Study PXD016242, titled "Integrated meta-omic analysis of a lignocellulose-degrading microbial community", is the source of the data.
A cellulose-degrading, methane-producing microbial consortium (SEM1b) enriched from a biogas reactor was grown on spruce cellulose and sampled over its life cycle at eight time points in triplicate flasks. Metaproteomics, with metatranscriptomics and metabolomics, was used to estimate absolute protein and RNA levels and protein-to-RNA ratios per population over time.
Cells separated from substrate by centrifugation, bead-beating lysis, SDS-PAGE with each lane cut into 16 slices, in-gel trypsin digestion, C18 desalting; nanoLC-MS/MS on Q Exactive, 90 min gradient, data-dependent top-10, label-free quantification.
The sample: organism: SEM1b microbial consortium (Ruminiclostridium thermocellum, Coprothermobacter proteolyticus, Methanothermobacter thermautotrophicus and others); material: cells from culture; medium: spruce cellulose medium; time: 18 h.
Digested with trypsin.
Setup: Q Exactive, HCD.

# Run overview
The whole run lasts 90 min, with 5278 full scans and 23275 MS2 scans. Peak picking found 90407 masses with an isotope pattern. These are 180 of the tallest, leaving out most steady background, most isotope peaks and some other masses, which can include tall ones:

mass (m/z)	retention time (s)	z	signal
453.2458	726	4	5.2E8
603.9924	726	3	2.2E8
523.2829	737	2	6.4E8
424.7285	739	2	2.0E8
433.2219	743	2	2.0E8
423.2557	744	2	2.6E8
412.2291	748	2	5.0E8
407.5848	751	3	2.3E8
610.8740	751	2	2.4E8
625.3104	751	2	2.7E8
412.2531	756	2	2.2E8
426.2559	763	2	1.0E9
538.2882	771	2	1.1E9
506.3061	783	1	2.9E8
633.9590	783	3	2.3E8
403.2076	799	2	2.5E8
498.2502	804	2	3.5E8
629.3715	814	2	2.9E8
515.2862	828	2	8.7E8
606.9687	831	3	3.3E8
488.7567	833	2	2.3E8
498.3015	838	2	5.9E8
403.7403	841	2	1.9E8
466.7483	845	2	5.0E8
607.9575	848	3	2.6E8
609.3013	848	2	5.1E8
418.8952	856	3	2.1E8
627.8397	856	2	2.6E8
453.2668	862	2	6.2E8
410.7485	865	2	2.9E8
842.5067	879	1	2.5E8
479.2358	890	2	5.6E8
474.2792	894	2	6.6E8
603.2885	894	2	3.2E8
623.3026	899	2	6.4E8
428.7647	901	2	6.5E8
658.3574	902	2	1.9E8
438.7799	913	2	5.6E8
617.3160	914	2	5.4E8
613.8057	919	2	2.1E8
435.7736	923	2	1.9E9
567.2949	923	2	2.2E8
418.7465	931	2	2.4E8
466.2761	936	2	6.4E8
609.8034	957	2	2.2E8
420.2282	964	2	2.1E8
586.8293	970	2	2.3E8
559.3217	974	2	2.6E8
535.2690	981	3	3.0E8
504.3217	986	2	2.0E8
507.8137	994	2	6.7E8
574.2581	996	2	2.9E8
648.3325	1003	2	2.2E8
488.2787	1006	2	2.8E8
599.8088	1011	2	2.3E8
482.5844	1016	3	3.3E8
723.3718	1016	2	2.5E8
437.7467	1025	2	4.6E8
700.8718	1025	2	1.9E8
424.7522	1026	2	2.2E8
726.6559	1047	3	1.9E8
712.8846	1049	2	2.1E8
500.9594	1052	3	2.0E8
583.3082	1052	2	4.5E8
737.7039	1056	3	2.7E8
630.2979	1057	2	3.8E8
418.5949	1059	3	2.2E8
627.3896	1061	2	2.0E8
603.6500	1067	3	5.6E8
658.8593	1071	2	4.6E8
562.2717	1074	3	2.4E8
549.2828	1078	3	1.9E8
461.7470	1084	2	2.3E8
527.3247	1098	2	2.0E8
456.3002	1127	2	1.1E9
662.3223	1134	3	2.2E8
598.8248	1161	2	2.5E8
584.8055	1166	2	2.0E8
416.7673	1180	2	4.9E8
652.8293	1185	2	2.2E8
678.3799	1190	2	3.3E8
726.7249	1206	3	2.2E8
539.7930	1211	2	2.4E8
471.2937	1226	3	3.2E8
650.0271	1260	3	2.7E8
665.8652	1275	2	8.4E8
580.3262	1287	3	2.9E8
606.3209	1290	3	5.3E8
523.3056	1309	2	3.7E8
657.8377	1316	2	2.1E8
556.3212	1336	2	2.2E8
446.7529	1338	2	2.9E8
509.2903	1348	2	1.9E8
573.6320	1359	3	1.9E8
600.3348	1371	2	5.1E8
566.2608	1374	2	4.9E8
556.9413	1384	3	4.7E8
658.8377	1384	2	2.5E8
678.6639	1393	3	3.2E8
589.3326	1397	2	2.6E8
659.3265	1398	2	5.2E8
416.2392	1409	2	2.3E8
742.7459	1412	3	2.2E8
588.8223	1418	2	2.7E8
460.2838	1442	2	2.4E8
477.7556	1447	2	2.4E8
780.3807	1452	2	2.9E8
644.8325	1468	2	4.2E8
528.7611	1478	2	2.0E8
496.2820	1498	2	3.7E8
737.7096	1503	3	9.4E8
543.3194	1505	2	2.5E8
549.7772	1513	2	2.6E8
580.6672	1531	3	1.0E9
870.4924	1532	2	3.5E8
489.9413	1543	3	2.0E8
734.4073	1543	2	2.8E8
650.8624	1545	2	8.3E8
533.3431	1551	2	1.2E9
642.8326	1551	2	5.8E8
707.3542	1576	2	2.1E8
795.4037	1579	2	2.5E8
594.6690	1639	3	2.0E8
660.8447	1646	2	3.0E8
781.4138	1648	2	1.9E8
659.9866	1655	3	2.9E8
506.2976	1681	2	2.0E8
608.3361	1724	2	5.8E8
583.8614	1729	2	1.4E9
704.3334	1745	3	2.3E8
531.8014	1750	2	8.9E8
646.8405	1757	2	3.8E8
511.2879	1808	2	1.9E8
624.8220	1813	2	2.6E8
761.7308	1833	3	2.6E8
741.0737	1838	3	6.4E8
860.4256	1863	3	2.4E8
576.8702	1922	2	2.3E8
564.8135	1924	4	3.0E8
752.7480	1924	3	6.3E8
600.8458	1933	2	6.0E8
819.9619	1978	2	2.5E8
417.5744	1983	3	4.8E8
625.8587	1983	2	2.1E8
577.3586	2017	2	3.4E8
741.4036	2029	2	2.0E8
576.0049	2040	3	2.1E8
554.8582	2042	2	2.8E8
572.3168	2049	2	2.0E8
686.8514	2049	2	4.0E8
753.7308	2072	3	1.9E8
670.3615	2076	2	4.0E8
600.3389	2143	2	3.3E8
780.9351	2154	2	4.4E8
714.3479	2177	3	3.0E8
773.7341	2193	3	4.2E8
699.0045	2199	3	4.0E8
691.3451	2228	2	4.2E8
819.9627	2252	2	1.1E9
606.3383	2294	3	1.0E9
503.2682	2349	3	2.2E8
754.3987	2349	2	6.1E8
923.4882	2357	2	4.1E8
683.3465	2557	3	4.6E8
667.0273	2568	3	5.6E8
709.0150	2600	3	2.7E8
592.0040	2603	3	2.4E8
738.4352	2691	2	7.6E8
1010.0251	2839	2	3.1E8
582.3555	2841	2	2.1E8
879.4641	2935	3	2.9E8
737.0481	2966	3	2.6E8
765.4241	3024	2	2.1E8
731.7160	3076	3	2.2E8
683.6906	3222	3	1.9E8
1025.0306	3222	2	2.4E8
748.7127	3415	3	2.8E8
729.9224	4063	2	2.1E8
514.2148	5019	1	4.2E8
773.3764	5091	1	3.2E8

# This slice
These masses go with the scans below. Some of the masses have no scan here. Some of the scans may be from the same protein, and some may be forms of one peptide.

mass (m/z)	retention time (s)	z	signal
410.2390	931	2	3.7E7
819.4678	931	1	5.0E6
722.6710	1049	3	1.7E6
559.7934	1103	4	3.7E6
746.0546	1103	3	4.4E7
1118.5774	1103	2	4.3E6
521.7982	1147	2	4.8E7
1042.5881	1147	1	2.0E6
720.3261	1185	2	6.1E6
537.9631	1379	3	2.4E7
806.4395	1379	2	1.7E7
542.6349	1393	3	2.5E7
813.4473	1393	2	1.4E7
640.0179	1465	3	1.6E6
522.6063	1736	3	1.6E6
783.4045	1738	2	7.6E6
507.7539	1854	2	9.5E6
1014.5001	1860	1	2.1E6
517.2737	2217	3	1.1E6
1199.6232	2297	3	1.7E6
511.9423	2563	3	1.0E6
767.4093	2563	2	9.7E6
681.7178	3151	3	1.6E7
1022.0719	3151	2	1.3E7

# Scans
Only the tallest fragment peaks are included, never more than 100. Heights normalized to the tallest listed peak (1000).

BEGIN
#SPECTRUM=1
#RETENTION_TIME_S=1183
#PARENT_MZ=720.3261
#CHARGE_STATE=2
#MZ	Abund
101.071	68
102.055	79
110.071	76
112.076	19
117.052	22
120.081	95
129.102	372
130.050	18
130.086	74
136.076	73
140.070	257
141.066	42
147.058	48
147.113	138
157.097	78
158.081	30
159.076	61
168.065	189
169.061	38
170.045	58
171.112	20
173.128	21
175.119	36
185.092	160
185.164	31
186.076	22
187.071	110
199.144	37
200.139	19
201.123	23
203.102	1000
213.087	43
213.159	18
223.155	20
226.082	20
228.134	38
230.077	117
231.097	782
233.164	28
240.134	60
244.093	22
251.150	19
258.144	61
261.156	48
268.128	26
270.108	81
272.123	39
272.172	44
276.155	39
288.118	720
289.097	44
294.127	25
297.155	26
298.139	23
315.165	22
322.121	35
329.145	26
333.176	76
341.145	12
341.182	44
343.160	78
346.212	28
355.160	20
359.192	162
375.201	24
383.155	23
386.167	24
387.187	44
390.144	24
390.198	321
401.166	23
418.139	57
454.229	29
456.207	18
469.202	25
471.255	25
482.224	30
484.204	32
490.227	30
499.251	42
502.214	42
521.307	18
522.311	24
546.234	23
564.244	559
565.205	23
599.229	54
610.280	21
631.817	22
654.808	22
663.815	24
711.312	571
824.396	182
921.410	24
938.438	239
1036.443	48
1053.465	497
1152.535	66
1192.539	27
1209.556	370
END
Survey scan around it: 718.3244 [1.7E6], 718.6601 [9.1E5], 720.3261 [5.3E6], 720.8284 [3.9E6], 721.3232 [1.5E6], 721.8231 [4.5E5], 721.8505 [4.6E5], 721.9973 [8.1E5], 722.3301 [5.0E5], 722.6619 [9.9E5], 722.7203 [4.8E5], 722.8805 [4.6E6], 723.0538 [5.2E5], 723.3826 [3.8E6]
Ranked matches:
  TEGVENLFC[Carbamidomethyl]GGEK | 0.95
From: FAD-dependent pyridine nucleotide-disulfide oxidoreductase (TEPIRE1_1469, F4LUX7, Tepidanaerobacter acetatoxydans)
Explained peaks: immonium E = 102.055, immonium F = 120.081, y1-H2O = 129.102, y1-NH3 = 130.086, y1 = 147.113, internal GV = 157.097, internal EG-CO = 159.076, internal EG-H2O = 169.061, internal EG = 187.071, internal NL-CO = 200.139, a2 = 203.102, b2-H2O = 213.087, internal EN-H2O = 226.082, internal NL = 228.134, b2 = 231.097, internal EN = 244.093, y2-H2O = 258.144, b3-H2O = 270.108, y2 = 276.155, b3 = 288.118, y3-H2O = 315.165, y3 = 333.176, internal VEN = 343.160, a4 = 359.192, internal NLF = 375.201, b4 = 387.187, y4 = 390.198, y9-NH3 = 1036.443, y9 = 1053.465, y10 = 1152.535, y11 = 1209.556

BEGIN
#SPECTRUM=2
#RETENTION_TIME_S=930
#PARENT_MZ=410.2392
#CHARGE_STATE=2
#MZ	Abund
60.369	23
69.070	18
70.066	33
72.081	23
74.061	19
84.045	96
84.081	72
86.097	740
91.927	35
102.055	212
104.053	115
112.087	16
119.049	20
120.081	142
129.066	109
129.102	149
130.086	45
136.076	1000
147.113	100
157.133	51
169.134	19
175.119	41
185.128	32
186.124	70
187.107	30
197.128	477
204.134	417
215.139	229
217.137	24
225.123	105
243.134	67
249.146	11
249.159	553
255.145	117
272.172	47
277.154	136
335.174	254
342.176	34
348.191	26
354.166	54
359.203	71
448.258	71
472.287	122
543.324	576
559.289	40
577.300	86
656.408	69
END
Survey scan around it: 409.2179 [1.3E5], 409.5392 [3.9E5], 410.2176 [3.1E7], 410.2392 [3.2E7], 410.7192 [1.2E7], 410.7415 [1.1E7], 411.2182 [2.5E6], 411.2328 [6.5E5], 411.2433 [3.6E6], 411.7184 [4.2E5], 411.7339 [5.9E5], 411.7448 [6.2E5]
Ranked matches:
  YLAISPR | 0.99
From: FAD-dependent pyridine nucleotide-disulfide oxidoreductase (TEPIRE1_1469, F4LUX7, Tepidanaerobacter acetatoxydans)
Explained peaks: immonium P = 70.066, immonium L/I = 86.097, immonium R-NH3 = 112.087, immonium Y = 136.076, internal LA-CO = 157.133, y1 = 175.119, internal LA = 185.128, a2 = 249.159, y2-NH3 = 255.145, y2 = 272.172, b2 = 277.154, y3-NH3 = 342.176, b3 = 348.191, y3 = 359.203, y4 = 472.287, y5 = 543.324, y6 = 656.408

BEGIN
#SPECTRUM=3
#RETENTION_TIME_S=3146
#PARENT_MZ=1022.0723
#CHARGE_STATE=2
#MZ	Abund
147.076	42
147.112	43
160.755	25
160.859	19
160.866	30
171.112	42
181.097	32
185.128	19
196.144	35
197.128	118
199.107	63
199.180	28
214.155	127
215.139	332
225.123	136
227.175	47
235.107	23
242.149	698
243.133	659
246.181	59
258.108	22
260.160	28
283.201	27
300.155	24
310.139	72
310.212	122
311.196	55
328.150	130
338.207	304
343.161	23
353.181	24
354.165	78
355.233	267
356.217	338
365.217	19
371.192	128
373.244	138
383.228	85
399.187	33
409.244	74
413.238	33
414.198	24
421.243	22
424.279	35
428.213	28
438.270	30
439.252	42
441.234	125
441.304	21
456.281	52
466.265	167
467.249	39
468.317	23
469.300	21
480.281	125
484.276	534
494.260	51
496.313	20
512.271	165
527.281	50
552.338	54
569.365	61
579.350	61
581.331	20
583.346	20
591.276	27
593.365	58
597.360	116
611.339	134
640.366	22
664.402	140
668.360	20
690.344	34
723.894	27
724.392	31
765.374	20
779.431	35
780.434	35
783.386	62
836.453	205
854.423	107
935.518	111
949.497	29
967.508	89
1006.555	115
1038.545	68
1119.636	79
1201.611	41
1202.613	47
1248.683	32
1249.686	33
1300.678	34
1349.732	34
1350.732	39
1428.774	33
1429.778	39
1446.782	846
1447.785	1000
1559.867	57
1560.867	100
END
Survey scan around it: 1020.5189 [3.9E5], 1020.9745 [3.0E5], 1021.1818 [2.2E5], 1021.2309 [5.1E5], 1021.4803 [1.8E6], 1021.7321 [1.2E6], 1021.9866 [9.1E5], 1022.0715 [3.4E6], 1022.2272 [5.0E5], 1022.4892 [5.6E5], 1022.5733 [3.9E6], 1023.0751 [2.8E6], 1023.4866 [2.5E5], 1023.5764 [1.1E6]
Ranked matches:
  ELVQIPTELAIGDAIAYVK | 0.55
  ELQVIPTELAIGDAIAYVK | 0.30
From: FAD-dependent pyridine nucleotide-disulfide oxidoreductase (TEPIRE1_1469, F4LUX7, Tepidanaerobacter acetatoxydans), if the peptide is right
Explained peaks (best match): y1 = 147.112, a2 = 215.139, b2-H2O = 225.123, internal AIG = 242.149, b2 = 243.133, y2 = 246.181, internal DAI = 300.155, internal PTE-H2O = 310.139, internal PTE = 328.150, internal LAIG = 355.233, internal DAIA = 371.192, y3 = 409.244, internal VQIP = 438.270, internal IPTE = 441.234, y9-H2O^2+ = 466.265, y4 = 480.281, internal PTELA = 512.271, b5 = 583.346, y5 = 593.365, y6 = 664.402, y7 = 779.431, y8 = 836.453

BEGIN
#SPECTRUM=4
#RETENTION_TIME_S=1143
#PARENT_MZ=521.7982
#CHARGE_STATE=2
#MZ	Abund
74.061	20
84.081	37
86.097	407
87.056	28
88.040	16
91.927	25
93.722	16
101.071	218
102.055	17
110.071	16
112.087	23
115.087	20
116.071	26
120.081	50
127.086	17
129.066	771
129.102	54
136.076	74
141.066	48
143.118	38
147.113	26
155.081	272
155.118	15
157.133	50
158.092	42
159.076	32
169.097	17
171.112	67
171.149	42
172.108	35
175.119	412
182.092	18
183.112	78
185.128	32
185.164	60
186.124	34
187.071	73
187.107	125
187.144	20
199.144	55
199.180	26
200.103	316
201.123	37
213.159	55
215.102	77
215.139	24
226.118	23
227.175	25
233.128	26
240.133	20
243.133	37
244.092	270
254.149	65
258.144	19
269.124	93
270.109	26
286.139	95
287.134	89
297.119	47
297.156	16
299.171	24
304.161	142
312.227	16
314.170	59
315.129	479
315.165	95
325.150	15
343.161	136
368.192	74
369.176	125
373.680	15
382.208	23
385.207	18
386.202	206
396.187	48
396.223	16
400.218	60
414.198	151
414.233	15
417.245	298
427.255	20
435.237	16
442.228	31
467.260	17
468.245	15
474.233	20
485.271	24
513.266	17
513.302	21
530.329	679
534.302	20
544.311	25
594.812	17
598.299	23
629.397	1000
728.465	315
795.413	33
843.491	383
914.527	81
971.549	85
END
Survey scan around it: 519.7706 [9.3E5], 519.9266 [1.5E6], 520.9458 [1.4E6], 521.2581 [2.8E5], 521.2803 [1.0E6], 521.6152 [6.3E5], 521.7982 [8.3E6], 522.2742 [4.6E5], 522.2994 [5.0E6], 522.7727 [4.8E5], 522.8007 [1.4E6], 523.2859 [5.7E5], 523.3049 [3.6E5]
Ranked matches:
  AGADVVLLER | 0.99
From: FAD-dependent pyridine nucleotide-disulfide oxidoreductase (TEPIRE1_1469, F4LUX7, Tepidanaerobacter acetatoxydans)
Explained peaks: immonium L/I = 86.097, immonium D = 88.040, a2 = 101.071, immonium E = 102.055, immonium R-NH3 = 112.087, b2 = 129.066, y1-NH3 = 158.092, internal AD-CO = 159.076, internal VV-CO = 171.149, a3 = 172.108, y1 = 175.119, b3-H2O = 182.092, internal VL-CO = 185.164, internal AD = 187.071, internal DV-CO = 187.107, internal VV = 199.144, internal LL-CO = 199.180, b3 = 200.103, internal VL = 213.159, internal DV = 215.102, internal LE-CO = 215.139, internal LL = 227.175, internal LE = 243.133, internal GAD = 244.092, internal ADV = 286.139, y2-NH3 = 287.134, b4-H2O = 297.119, y2 = 304.161, internal VVL = 312.227, internal DVV = 314.170, b4 = 315.129, internal GADV = 343.161, internal ADVV = 385.207, a5 = 386.202, b5-H2O = 396.187, y3-NH3 = 400.218, b5 = 414.198, y3 = 417.245, internal DVVL = 427.255, a6 = 485.271, b6 = 513.266, y4-NH3 = 513.302, y4 = 530.329, y5 = 629.397, y6 = 728.465, y7 = 843.491, y8 = 914.527, y9 = 971.549

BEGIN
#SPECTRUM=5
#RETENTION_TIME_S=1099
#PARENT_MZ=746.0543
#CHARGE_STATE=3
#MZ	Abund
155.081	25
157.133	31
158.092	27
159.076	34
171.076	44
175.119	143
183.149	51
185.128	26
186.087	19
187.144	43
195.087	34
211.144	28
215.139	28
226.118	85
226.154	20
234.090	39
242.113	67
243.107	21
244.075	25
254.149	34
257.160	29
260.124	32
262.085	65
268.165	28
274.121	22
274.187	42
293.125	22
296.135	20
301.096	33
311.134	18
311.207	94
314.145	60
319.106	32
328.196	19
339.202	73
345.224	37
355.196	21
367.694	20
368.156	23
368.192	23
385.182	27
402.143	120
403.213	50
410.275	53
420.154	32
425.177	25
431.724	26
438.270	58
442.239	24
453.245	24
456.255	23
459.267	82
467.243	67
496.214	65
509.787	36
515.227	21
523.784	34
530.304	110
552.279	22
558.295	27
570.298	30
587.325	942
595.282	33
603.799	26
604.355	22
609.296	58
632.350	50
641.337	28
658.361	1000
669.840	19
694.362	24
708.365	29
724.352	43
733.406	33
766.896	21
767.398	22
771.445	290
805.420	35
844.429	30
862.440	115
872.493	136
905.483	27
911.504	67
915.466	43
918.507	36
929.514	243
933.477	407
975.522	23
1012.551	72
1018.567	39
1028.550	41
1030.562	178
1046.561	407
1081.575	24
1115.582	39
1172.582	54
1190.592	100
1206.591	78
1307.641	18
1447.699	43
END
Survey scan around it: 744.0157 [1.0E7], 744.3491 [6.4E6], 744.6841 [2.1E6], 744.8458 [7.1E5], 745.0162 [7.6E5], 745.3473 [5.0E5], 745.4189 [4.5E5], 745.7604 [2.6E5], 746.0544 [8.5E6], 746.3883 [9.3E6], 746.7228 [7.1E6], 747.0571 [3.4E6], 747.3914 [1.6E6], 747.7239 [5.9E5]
Ranked matches:
  AGPLVGHTEAIC[Carbamidomethyl]TGTLAGANAVR | 0.99
From: FAD-dependent pyridine nucleotide-disulfide oxidoreductase (TEPIRE1_1469, F4LUX7, Tepidanaerobacter acetatoxydans)
Explained peaks: internal GP = 155.081, internal AI-CO = 157.133, y1-NH3 = 158.092, internal TG = 159.076, y1 = 175.119, internal PL-CO = 183.149, internal AI = 185.128, internal AN = 186.087, internal TL-CO = 187.144, internal GH = 195.087, internal PL = 211.144, internal TL = 215.139, b3 = 226.118, internal C[Carbamidomethyl]T-CO = 234.090, internal TGT-H2O = 242.113, internal GAN = 243.107, internal C[Carbamidomethyl]T-H2O = 244.075, y2-NH3 = 257.160, internal TGT = 260.124, internal C[Carbamidomethyl]T = 262.085, internal GPL = 268.165, internal IC[Carbamidomethyl] = 274.121, y2 = 274.187, internal GHT = 296.135, internal C[Carbamidomethyl]TG-H2O = 301.096, a4 = 311.207, internal AGAN = 314.145, internal C[Carbamidomethyl]TG = 319.106, y3-NH3 = 328.196, b4 = 339.202, y3 = 345.224, internal HTE = 368.156, a5 = 410.275, internal C[Carbamidomethyl]TGT = 420.154, internal GHTE = 425.177, b9^2+ = 431.724, b5 = 438.270, y4-NH3 = 442.239, y10-H2O^2+ = 456.255, y4 = 459.267, b10^2+ = 467.243, b11^2+ = 523.784, y5 = 530.304, y6-NH3 = 570.298, y6 = 587.325, b12^2+ = 603.799, a7 = 604.355, b7 = 632.350, y7-NH3 = 641.337, y7 = 658.361, b15-H2O^2+ = 724.352, y8 = 771.445, b9-H2O = 844.429, b9 = 862.440, y9 = 872.493, a10 = 905.483, y10-H2O = 911.504, b10-H2O = 915.466, y10 = 929.514, b10 = 933.477, y11-H2O = 1012.551, a11 = 1018.567, b11-H2O = 1028.550, y11 = 1030.562, b11 = 1046.561, y12-H2O = 1172.582, y12 = 1190.592, b12 = 1206.591, b13 = 1307.641, b15-H2O = 1447.699

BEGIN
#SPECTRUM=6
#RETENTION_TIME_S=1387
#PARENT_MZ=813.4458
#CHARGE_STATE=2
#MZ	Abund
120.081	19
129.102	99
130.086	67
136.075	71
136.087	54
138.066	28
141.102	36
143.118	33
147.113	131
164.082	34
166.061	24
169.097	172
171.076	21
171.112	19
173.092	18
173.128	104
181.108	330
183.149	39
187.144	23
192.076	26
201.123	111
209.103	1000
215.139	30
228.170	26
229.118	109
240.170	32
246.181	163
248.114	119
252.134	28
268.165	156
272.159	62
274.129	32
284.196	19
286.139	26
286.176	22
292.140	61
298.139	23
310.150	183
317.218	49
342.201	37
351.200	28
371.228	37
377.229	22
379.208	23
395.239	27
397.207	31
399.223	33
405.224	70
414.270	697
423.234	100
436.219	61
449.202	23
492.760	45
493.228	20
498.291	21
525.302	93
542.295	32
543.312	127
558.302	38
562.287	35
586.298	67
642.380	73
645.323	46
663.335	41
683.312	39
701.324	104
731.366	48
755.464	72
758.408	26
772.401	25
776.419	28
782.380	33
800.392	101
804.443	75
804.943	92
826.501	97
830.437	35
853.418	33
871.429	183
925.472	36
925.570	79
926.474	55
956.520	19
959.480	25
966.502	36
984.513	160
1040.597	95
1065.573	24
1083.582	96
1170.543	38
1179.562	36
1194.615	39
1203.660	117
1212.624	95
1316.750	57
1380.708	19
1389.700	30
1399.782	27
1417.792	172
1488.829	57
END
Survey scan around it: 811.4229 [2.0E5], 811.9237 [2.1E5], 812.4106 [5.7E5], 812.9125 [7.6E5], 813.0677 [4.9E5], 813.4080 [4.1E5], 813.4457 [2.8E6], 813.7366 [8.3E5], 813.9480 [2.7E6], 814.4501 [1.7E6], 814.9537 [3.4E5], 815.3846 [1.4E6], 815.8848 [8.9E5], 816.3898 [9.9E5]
Ranked matches: unidentified

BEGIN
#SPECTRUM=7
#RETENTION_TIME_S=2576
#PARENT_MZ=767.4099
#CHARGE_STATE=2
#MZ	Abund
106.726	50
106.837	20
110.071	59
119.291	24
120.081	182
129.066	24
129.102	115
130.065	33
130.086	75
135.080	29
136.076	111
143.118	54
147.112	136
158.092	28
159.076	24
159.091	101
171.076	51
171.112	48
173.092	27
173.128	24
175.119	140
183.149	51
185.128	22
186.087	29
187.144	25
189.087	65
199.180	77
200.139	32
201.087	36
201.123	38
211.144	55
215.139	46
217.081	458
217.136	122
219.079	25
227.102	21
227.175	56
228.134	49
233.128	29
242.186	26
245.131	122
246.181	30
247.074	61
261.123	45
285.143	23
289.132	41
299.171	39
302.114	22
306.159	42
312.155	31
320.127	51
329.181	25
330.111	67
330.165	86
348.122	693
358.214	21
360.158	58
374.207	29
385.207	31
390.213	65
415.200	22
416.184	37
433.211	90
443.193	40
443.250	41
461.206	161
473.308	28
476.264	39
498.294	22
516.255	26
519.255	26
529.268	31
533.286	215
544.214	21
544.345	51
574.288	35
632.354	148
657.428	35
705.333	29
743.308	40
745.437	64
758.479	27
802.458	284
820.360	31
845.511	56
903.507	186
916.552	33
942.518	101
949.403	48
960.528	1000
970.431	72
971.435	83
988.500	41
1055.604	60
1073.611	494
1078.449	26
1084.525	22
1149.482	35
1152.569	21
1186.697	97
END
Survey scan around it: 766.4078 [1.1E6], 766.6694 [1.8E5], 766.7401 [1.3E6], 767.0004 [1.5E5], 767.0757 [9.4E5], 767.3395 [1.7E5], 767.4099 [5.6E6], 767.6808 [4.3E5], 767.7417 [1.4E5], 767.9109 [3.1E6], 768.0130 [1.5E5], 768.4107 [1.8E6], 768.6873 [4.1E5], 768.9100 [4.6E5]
Ranked matches:
  TDMLLGTGLVGGIMR | 0.99
From: FAD-dependent pyridine nucleotide-disulfide oxidoreductase (TEPIRE1_1469, F4LUX7, Tepidanaerobacter acetatoxydans)
Explained peaks: internal LG-CO = 143.118, y1-NH3 = 158.092, internal GT = 159.076, internal LG = 171.112, y1 = 175.119, a2 = 189.087, internal LL-CO = 199.180, b2 = 217.081, internal ML-CO = 217.136, internal DM-CO = 219.079, internal LL = 227.175, internal GGI = 228.134, internal ML = 245.131, internal DM = 247.074, y2-NH3 = 289.132, y2 = 306.159, a3 = 320.127, internal LGTG = 329.181, b3-H2O = 330.111, b3 = 348.122, internal MLL = 358.214, internal DML = 360.158, a4 = 433.211, b4-H2O = 443.193, y9-H2O^2+ = 443.250, b4 = 461.206, y4 = 476.264, y5-NH3 = 516.255, y5 = 533.286, b5 = 574.288, y6 = 632.354, y7 = 745.437, y8 = 802.458, y9 = 903.507, y10-H2O = 942.518, y10 = 960.528, y11-H2O = 1055.604, y11 = 1073.611, y12 = 1186.697

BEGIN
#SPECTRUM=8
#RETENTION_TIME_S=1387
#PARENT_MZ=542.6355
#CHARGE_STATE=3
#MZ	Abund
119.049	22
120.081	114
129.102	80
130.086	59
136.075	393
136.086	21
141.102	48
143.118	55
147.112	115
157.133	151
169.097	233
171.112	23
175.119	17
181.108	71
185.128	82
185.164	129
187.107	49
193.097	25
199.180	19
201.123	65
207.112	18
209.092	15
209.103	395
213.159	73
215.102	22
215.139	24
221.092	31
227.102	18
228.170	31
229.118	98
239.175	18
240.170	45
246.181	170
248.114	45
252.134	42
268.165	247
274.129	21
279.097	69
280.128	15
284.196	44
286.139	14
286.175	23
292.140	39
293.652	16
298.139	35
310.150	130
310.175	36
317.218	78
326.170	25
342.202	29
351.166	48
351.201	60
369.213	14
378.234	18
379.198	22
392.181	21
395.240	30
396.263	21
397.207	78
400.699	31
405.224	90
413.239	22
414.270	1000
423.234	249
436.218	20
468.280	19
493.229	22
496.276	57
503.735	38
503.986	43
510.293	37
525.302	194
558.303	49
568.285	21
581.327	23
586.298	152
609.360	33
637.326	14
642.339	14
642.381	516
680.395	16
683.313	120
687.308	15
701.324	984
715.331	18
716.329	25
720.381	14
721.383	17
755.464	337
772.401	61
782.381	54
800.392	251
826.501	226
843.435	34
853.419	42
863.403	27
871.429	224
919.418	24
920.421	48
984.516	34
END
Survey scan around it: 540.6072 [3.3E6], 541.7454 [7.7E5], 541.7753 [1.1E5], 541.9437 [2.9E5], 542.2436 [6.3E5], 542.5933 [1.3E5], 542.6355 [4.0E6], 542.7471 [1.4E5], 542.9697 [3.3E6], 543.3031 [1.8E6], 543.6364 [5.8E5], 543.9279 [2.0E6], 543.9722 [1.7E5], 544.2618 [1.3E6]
Ranked matches: not identified

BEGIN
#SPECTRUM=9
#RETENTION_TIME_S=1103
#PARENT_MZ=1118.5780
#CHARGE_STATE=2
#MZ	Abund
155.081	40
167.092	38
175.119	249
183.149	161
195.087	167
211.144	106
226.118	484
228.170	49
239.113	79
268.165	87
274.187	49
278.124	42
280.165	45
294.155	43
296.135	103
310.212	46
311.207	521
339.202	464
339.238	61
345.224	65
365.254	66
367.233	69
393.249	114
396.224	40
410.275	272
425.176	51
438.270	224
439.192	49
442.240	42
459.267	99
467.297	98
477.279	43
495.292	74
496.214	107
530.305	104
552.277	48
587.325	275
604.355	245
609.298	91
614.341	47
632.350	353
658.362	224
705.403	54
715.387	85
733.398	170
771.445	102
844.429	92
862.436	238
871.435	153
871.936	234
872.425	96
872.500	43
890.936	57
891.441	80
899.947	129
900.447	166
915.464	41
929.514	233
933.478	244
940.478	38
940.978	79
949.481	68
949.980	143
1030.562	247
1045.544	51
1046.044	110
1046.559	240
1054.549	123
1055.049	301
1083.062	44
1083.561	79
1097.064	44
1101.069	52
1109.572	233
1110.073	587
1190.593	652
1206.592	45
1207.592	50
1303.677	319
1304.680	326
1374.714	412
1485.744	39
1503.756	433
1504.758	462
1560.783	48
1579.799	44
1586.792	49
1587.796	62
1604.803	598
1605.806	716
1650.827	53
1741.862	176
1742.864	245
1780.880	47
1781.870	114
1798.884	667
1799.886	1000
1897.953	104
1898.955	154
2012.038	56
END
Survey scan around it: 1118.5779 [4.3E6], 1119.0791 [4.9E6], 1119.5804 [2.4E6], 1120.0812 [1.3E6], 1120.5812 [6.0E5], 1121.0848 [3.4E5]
The same neutral mass as scan 5, in a different charge state and at about the same time. The peaks in common include scan 5's y5, y6, y7, y8, y9, y10, y11 and y12.
Ranked matches:
  AGPLVGHTEAIC[Carbamidomethyl]TGTLAGANAVR | 0.99
From: FAD-dependent pyridine nucleotide-disulfide oxidoreductase (TEPIRE1_1469, F4LUX7, Tepidanaerobacter acetatoxydans)
Explained peaks: internal GP = 155.081, internal GH-CO = 167.092, y1 = 175.119, internal PL-CO = 183.149, internal GH = 195.087, internal PL = 211.144, b3 = 226.118, internal HT = 239.113, internal GPL = 268.165, y2 = 274.187, internal GHT-H2O = 278.124, internal VGH = 294.155, internal GHT = 296.135, internal PLV = 310.212, a4 = 311.207, b4 = 339.202, y3 = 345.224, internal GPLV = 367.233, a5 = 410.275, internal GHTE = 425.176, b5 = 438.270, internal HTEA = 439.192, y4-NH3 = 442.240, y4 = 459.267, a6 = 467.297, b6-H2O = 477.279, b6 = 495.292, y5 = 530.305, y6 = 587.325, a7 = 604.355, b7-H2O = 614.341, b7 = 632.350, y7 = 658.362, a8 = 705.403, b8-H2O = 715.387, b8 = 733.398, y8 = 771.445, b9-H2O = 844.429, b9 = 862.436, y17^2+ = 871.435, y17^2+ M+1 = 871.936, y9 = 872.500, y18-H2O^2+ = 890.936, y18-NH3^2+ = 891.441, y18^2+ = 899.947, y18^2+ M+1 = 900.447, b10-H2O = 915.464, y10 = 929.514, b10 = 933.478, y19-H2O^2+ = 940.478, y19-H2O^2+ M+1 = 940.978, y19^2+ = 949.481, y19^2+ M+1 = 949.980, y11 = 1030.562, y21-H2O^2+ = 1045.544, y21-NH3^2+ = 1046.044, b11 = 1046.559, y21^2+ = 1054.549, y21^2+ M+1 = 1055.049, y22^2+ = 1083.062, y22^2+ M+1 = 1083.561, precursor-H2O^2+ = 1109.572, precursor-NH3^2+ = 1110.073, y12 = 1190.593, b12 = 1206.592, b12 M+1 = 1207.592, y13 = 1303.677, y13 M+1 = 1304.680, y14 = 1374.714, y15-H2O = 1485.744, y15 = 1503.756, y15 M+1 = 1504.758, b16-H2O = 1560.783, y16-H2O = 1586.792, y16-H2O M+1 = 1587.796, y16 = 1604.803, y16 M+1 = 1605.806, y17 = 1741.862, y17 M+1 = 1742.864, y18-H2O = 1780.880, y18-NH3 = 1781.870, y18 = 1798.884, y18 M+1 = 1799.886, y19 = 1897.953, y19 M+1 = 1898.955

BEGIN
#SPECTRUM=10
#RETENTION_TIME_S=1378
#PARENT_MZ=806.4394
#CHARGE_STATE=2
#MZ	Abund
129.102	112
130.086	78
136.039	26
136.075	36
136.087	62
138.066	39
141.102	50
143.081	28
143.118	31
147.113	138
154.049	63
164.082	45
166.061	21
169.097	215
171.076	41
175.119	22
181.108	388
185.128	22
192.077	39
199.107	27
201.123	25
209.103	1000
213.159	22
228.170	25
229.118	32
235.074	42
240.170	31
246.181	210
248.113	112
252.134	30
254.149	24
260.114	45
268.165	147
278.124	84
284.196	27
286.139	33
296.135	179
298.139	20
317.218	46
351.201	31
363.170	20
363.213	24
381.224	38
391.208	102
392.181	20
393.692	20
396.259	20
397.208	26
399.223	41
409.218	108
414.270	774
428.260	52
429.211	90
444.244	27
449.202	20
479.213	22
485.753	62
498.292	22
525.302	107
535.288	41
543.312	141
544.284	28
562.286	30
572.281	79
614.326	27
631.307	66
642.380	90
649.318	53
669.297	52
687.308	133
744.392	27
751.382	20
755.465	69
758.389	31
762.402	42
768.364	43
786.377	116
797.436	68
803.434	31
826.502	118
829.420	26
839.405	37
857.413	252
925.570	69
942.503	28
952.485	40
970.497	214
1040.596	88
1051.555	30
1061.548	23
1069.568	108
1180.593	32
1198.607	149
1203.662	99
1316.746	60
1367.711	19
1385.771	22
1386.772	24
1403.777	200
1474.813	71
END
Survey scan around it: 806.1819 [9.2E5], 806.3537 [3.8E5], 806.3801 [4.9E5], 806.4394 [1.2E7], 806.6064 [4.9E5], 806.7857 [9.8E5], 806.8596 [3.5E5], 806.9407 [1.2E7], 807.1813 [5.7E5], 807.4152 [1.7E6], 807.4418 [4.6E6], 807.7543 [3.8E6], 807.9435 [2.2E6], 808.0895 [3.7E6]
Ranked matches:
  HASLYDVALVEPAVK | 0.99
From: FAD-dependent pyridine nucleotide-disulfide oxidoreductase (TEPIRE1_1469, F4LUX7, Tepidanaerobacter acetatoxydans)
Explained peaks: y1-H2O = 129.102, y1-NH3 = 130.086, immonium Y = 136.075, internal PA-CO = 141.102, y1 = 147.113, internal PA = 169.097, a2 = 181.108, internal AL = 185.128, internal SL = 201.123, b2 = 209.103, internal LV = 213.159, y2-H2O = 228.170, internal VE = 229.118, y2 = 246.181, internal PAV = 268.165, b3-H2O = 278.124, internal VAL = 284.196, internal DVA = 286.139, b3 = 296.135, internal EPA = 298.139, y3 = 317.218, a4 = 381.224, b4-H2O = 391.208, internal LYD = 392.181, b7^2+ = 393.692, y4-H2O = 396.259, internal VEPA = 397.208, internal DVAL = 399.223, b4 = 409.218, y4 = 414.270, b8^2+ = 429.211, internal YDVA = 449.202, internal SLYD = 479.213, b9^2+ = 485.753, y5-H2O = 525.302, b10^2+ = 535.288, y5 = 543.312, a5 = 544.284, b5 = 572.281, y6 = 642.380, b6-H2O = 669.297, b6 = 687.308, y7 = 755.465, b7-H2O = 768.364, b7 = 786.377, precursor-H2O^2+ = 797.436, y8 = 826.502, a8 = 829.420, b8-H2O = 839.405, b8 = 857.413, y9 = 925.570, a9 = 942.503, b9-H2O = 952.485, b9 = 970.497, y10 = 1040.596, b10-H2O = 1051.555, b10 = 1069.568, b11-H2O = 1180.593, b11 = 1198.607, y11 = 1203.662, y12 = 1316.746, y13-H2O = 1385.771, y13-H2O M+1 = 1386.772, y13 = 1403.777, y14 = 1474.813

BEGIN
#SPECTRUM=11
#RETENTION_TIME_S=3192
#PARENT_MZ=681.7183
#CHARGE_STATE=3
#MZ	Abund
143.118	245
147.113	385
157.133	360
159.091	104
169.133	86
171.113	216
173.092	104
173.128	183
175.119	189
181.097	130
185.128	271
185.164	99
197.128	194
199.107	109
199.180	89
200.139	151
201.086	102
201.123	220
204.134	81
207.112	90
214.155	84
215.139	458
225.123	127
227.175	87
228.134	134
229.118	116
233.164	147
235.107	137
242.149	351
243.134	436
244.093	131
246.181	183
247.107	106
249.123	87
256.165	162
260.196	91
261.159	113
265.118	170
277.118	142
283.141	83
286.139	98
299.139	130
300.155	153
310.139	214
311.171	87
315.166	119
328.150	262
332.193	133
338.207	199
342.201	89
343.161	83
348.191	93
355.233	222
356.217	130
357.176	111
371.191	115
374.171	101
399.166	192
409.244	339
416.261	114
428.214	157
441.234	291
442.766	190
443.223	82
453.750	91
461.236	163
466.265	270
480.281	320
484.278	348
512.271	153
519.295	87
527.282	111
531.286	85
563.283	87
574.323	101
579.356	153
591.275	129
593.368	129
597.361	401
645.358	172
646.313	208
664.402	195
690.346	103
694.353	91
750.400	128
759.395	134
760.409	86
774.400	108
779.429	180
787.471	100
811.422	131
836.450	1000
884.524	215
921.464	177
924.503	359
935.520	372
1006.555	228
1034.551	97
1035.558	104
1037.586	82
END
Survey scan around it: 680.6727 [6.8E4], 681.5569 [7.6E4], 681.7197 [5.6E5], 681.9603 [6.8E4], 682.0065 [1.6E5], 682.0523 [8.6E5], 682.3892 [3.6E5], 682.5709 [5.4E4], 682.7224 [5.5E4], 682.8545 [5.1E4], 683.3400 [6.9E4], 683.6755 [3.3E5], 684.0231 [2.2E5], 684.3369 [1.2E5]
Ranked matches:
  ELVQIPTELAIGDAIAYVK | 0.98
From: FAD-dependent pyridine nucleotide-disulfide oxidoreductase (TEPIRE1_1469, F4LUX7, Tepidanaerobacter acetatoxydans)
Explained peaks: y1 = 147.113, a2 = 215.139, b2-H2O = 225.123, internal AIG = 242.149, b2 = 243.134, internal GDA = 244.093, y2 = 246.181, internal AIA = 256.165, internal IGD = 286.139, internal DAI = 300.155, internal PTE-H2O = 310.139, internal PTE = 328.150, b3 = 342.201, internal IAY = 348.191, internal LAIG = 355.233, internal AIGD = 357.176, internal DAIA = 371.191, y3 = 409.244, internal IPTE = 441.234, y9-H2O^2+ = 466.265, y4 = 480.281, internal PTELA = 512.271, y5 = 593.368, y6 = 664.402, y7 = 779.429, y8 = 836.450

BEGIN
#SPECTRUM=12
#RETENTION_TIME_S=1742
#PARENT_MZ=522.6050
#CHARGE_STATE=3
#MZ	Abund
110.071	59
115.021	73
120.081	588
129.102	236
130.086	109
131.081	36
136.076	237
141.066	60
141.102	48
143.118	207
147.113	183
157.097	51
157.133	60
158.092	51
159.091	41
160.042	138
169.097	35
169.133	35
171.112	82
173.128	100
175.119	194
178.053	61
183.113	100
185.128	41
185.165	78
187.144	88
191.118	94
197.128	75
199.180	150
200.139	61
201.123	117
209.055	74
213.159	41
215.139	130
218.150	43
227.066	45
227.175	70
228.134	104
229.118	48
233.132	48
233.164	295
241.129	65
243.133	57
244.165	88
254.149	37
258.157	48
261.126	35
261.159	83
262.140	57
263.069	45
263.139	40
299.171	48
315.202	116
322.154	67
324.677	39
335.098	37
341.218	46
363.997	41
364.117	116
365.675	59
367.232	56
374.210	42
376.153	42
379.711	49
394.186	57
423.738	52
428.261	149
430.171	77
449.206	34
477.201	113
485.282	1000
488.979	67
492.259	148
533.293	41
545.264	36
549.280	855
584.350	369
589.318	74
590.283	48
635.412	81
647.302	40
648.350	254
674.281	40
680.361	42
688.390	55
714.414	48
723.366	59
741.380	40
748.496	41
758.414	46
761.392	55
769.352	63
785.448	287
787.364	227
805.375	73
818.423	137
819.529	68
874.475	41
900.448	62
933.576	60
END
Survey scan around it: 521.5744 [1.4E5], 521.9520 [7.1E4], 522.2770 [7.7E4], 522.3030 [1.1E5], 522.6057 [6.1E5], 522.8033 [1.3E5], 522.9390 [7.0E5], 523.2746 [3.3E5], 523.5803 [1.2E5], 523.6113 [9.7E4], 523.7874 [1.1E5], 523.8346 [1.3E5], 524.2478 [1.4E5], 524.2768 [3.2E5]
Ranked matches:
  TDM[Oxidation]LLGTGLVGGIM[Oxidation]R | 0.99
From: FAD-dependent pyridine nucleotide-disulfide oxidoreductase (TEPIRE1_1469, F4LUX7, Tepidanaerobacter acetatoxydans)
Explained peaks: y1-NH3 = 158.092, y1 = 175.119, internal GGI = 228.134, y2-CH4SO = 258.157, y2 = 322.154, y6^2+ = 324.677, b3 = 364.117, internal M[Oxidation]LL = 374.210, internal DM[Oxidation]L = 376.153, y4-CH4SO = 428.261, a4 = 449.206, b4 = 477.201, y5-CH4SO = 485.282, y4 = 492.259, y5 = 549.280, y6-CH4SO = 584.350, b5 = 590.283, b6 = 647.302, y6 = 648.350, b8-CH4SO = 741.380, b8-H2O = 787.364, b8 = 805.375, b9-H2O = 900.448

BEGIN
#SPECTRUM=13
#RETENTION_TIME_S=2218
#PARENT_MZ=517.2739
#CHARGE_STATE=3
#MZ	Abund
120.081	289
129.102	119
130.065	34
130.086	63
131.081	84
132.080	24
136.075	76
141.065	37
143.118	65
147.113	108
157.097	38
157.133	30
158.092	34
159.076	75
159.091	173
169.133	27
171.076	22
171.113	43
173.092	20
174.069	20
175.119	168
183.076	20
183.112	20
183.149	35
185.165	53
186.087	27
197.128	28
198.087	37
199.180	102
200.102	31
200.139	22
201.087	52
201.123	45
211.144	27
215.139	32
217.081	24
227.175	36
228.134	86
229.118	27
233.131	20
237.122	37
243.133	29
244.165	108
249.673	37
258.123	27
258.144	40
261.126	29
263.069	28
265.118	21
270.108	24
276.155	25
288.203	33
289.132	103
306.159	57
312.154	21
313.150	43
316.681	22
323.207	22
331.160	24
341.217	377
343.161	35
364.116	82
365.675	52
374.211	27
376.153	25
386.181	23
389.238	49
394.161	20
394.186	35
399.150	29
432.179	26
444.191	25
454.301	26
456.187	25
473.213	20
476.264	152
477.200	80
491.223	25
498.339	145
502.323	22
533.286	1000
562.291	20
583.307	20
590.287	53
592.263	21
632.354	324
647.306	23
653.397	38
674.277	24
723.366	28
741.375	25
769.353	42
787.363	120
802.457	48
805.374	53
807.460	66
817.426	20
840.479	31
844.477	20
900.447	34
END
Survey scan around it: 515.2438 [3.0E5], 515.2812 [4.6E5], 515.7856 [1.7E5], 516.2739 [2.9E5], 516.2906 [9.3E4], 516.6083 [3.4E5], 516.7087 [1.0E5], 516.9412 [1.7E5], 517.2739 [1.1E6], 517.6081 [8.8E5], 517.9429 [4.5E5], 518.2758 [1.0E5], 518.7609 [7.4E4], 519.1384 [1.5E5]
Against scan 12, the neutral mass is about 15.99 Da lighter. The peaks in common include scan 12's b3, b4, b5, b6, b8 and y1. Moved by the same mass, divided by the ion's charge: scan 12's y2 to 306.159, y4 to 476.264, y5 to 533.286, y6 to 632.354, y6^2+ to 316.681.
Ranked matches:
  TDM[Oxidation]LLGTGLVGGIMR | 0.99
From: FAD-dependent pyridine nucleotide-disulfide oxidoreductase (TEPIRE1_1469, F4LUX7, Tepidanaerobacter acetatoxydans)
Explained peaks: y1-NH3 = 158.092, y1 = 175.119, b2 = 217.081, internal GGI = 228.134, y2-NH3 = 289.132, y2 = 306.159, y6^2+ = 316.681, b3 = 364.116, internal M[Oxidation]LL = 374.211, internal DM[Oxidation]L = 376.153, y4 = 476.264, b4 = 477.200, y5 = 533.286, a5 = 562.291, b6-CH4SO = 583.307, b5 = 590.287, y6 = 632.354, b6 = 647.306, b8-CH4SO = 741.375, b8-H2O = 787.363, y8 = 802.457, b8 = 805.374, b9-H2O = 900.447

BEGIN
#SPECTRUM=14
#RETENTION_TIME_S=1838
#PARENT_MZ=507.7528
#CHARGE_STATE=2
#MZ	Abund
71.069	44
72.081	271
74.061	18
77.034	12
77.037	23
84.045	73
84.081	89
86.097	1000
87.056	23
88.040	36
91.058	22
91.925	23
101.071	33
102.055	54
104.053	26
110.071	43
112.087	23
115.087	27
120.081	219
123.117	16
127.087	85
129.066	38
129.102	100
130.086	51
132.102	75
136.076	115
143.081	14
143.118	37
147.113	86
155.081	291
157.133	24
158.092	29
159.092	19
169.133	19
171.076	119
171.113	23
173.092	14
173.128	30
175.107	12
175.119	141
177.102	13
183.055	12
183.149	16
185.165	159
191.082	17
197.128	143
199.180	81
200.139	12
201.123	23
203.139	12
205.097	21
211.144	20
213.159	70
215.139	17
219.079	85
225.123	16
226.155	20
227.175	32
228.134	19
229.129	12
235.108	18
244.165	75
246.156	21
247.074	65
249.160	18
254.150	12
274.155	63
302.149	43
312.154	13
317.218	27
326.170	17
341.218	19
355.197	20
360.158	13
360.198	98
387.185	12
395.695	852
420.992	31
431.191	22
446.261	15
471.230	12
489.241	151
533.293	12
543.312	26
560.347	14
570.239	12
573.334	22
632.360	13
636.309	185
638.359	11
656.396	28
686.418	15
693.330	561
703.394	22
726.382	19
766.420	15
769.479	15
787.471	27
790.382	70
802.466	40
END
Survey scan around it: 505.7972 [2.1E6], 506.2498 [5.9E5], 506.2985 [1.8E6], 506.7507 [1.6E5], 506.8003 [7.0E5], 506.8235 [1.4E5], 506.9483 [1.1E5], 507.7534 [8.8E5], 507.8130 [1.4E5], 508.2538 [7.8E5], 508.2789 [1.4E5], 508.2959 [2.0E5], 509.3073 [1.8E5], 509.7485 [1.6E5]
Ranked matches:
  [Gln->pyro-Glu]-QIPGFENAR | 0.99
From: FAD-dependent pyridine nucleotide-disulfide oxidoreductase (TEPIRE1_1469, F4LUX7, Tepidanaerobacter acetatoxydans)
Explained peaks: a1 = 84.045, immonium L/I = 86.097, immonium N = 87.056, immonium Q = 101.071, immonium E = 102.055, immonium R-NH3 = 112.087, immonium F = 120.081, internal PG-CO = 127.087, internal PG = 155.081, y1-NH3 = 158.092, y1 = 175.119, internal GF-CO = 177.102, internal IP-CO = 183.149, a2 = 197.128, internal GF = 205.097, internal IP = 211.144, b2 = 225.123, y2-NH3 = 229.129, y2 = 246.156, internal PGF = 302.149, y3 = 360.198, y7-NH3^2+ = 387.185, y7^2+ = 395.695, internal PGFE = 431.191, y4-H2O = 471.230, y4 = 489.241, y5 = 636.309, y6 = 693.330, y7 = 790.382

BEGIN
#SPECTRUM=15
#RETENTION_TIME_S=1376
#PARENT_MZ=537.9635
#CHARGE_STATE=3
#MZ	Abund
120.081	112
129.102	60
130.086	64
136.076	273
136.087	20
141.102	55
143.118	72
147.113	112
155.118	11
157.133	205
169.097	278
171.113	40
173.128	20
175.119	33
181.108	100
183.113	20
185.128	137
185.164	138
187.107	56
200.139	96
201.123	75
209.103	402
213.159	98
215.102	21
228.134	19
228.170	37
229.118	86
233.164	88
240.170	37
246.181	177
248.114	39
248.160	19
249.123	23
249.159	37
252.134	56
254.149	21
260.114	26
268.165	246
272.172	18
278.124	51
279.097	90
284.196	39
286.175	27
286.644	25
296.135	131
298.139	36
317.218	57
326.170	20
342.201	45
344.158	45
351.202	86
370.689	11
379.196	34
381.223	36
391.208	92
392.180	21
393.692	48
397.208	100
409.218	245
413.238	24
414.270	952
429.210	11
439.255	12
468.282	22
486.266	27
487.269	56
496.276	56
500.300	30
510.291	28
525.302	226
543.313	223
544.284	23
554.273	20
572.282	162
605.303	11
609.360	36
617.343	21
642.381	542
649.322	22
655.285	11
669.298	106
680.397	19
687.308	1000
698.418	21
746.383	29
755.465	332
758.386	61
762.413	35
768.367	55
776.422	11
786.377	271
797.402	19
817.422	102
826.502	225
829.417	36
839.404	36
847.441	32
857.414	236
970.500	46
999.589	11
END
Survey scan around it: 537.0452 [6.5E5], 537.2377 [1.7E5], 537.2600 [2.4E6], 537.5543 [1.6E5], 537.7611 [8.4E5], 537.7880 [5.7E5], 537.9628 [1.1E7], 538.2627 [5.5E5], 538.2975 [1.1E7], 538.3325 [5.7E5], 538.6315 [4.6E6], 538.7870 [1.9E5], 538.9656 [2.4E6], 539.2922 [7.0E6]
Same neutral mass as scan 10, at another charge and at about the same time. The peaks in common include scan 10's y1, y2, y3, y4, y5, y6, y7 and y8.
Ranked matches:
  HASLYDVALVEPAVK | 0.99
From: FAD-dependent pyridine nucleotide-disulfide oxidoreductase (TEPIRE1_1469, F4LUX7, Tepidanaerobacter acetatoxydans)
Explained peaks: y1-H2O = 129.102, y1-NH3 = 130.086, immonium Y = 136.076, internal PA-CO = 141.102, internal VA-CO = 143.118, y1 = 147.113, internal AL-CO = 157.133, internal PA = 169.097, internal VA = 171.113, internal SL-CO = 173.128, a2 = 181.108, internal SL-H2O = 183.113, internal AL = 185.128, internal LV-CO = 185.164, internal DV-CO = 187.107, internal SL = 201.123, b2 = 209.103, internal LV = 213.159, internal DV = 215.102, y2-H2O = 228.170, internal VE = 229.118, y2 = 246.181, internal PAV = 268.165, b3-H2O = 278.124, internal YD = 279.097, internal VAL = 284.196, b5^2+ = 286.644, b3 = 296.135, internal EPA = 298.139, y3 = 317.218, internal VEP = 326.170, internal LVE = 342.201, b6^2+ = 344.158, a4 = 381.223, b4-H2O = 391.208, internal LYD = 392.180, b7^2+ = 393.692, internal VEPA = 397.208, b4 = 409.218, internal ALVE = 413.238, y4 = 414.270, b8^2+ = 429.210, internal LVEP = 439.255, y5-H2O = 525.302, y5 = 543.313, a5 = 544.284, b5-H2O = 554.273, b5 = 572.282, y6 = 642.381, b6-H2O = 669.298, b6 = 687.308, y7 = 755.465, a7 = 758.386, b7-H2O = 768.367, b7 = 786.377, y8 = 826.502, a8 = 829.417, b8-H2O = 839.404, b8 = 857.414, b9 = 970.500

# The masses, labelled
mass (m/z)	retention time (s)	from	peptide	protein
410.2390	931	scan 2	YLAISPR	FAD-dependent pyridine nucleotide-disulfide oxidoreductase (F4LUX7)
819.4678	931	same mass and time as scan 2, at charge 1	YLAISPR	FAD-dependent pyridine nucleotide-disulfide oxidoreductase (F4LUX7)
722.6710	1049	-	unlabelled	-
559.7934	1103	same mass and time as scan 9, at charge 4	AGPLVGHTEAIC[Carbamidomethyl]TGTLAGANAVR	FAD-dependent pyridine nucleotide-disulfide oxidoreductase (F4LUX7)
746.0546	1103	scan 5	AGPLVGHTEAIC[Carbamidomethyl]TGTLAGANAVR	FAD-dependent pyridine nucleotide-disulfide oxidoreductase (F4LUX7)
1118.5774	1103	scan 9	AGPLVGHTEAIC[Carbamidomethyl]TGTLAGANAVR	FAD-dependent pyridine nucleotide-disulfide oxidoreductase (F4LUX7)
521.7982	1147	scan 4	AGADVVLLER	FAD-dependent pyridine nucleotide-disulfide oxidoreductase (F4LUX7)
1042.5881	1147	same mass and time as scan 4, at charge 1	AGADVVLLER	FAD-dependent pyridine nucleotide-disulfide oxidoreductase (F4LUX7)
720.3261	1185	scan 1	TEGVENLFC[Carbamidomethyl]GGEK	FAD-dependent pyridine nucleotide-disulfide oxidoreductase (F4LUX7)
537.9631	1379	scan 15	HASLYDVALVEPAVK	FAD-dependent pyridine nucleotide-disulfide oxidoreductase (F4LUX7)
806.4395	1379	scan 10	HASLYDVALVEPAVK	FAD-dependent pyridine nucleotide-disulfide oxidoreductase (F4LUX7)
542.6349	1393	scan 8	unlabelled	-
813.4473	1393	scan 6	unlabelled	-
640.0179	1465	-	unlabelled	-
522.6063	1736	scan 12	TDM[Oxidation]LLGTGLVGGIM[Oxidation]R	FAD-dependent pyridine nucleotide-disulfide oxidoreductase (F4LUX7)
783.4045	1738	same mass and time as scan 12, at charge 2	TDM[Oxidation]LLGTGLVGGIM[Oxidation]R	FAD-dependent pyridine nucleotide-disulfide oxidoreductase (F4LUX7)
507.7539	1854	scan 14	[Gln->pyro-Glu]-QIPGFENAR	FAD-dependent pyridine nucleotide-disulfide oxidoreductase (F4LUX7)
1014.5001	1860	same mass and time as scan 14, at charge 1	[Gln->pyro-Glu]-QIPGFENAR	FAD-dependent pyridine nucleotide-disulfide oxidoreductase (F4LUX7)
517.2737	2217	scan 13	TDM[Oxidation]LLGTGLVGGIMR	FAD-dependent pyridine nucleotide-disulfide oxidoreductase (F4LUX7)
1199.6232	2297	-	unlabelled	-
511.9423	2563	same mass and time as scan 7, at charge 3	TDMLLGTGLVGGIMR	FAD-dependent pyridine nucleotide-disulfide oxidoreductase (F4LUX7)
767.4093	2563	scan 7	TDMLLGTGLVGGIMR	FAD-dependent pyridine nucleotide-disulfide oxidoreductase (F4LUX7)
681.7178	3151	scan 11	ELVQIPTELAIGDAIAYVK	FAD-dependent pyridine nucleotide-disulfide oxidoreductase (F4LUX7)
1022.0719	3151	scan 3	ELVQIPTELAIGDAIAYVK (uncertain)	FAD-dependent pyridine nucleotide-disulfide oxidoreductase (F4LUX7), if the peptide is right

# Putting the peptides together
- Scans 1, 2, 4, 5, 7, 9, 10, 11, 12, 13, 14 and 15: 8 peptides of FAD-dependent pyridine nucleotide-disulfide oxidoreductase (TEPIRE1_1469, F4LUX7, Tepidanaerobacter acetatoxydans). These scans cover residues 23-47, 86-100, 278-286, 301-307, 313-348 and 354-372 of its 427 residues. Scan 3 may belong here too.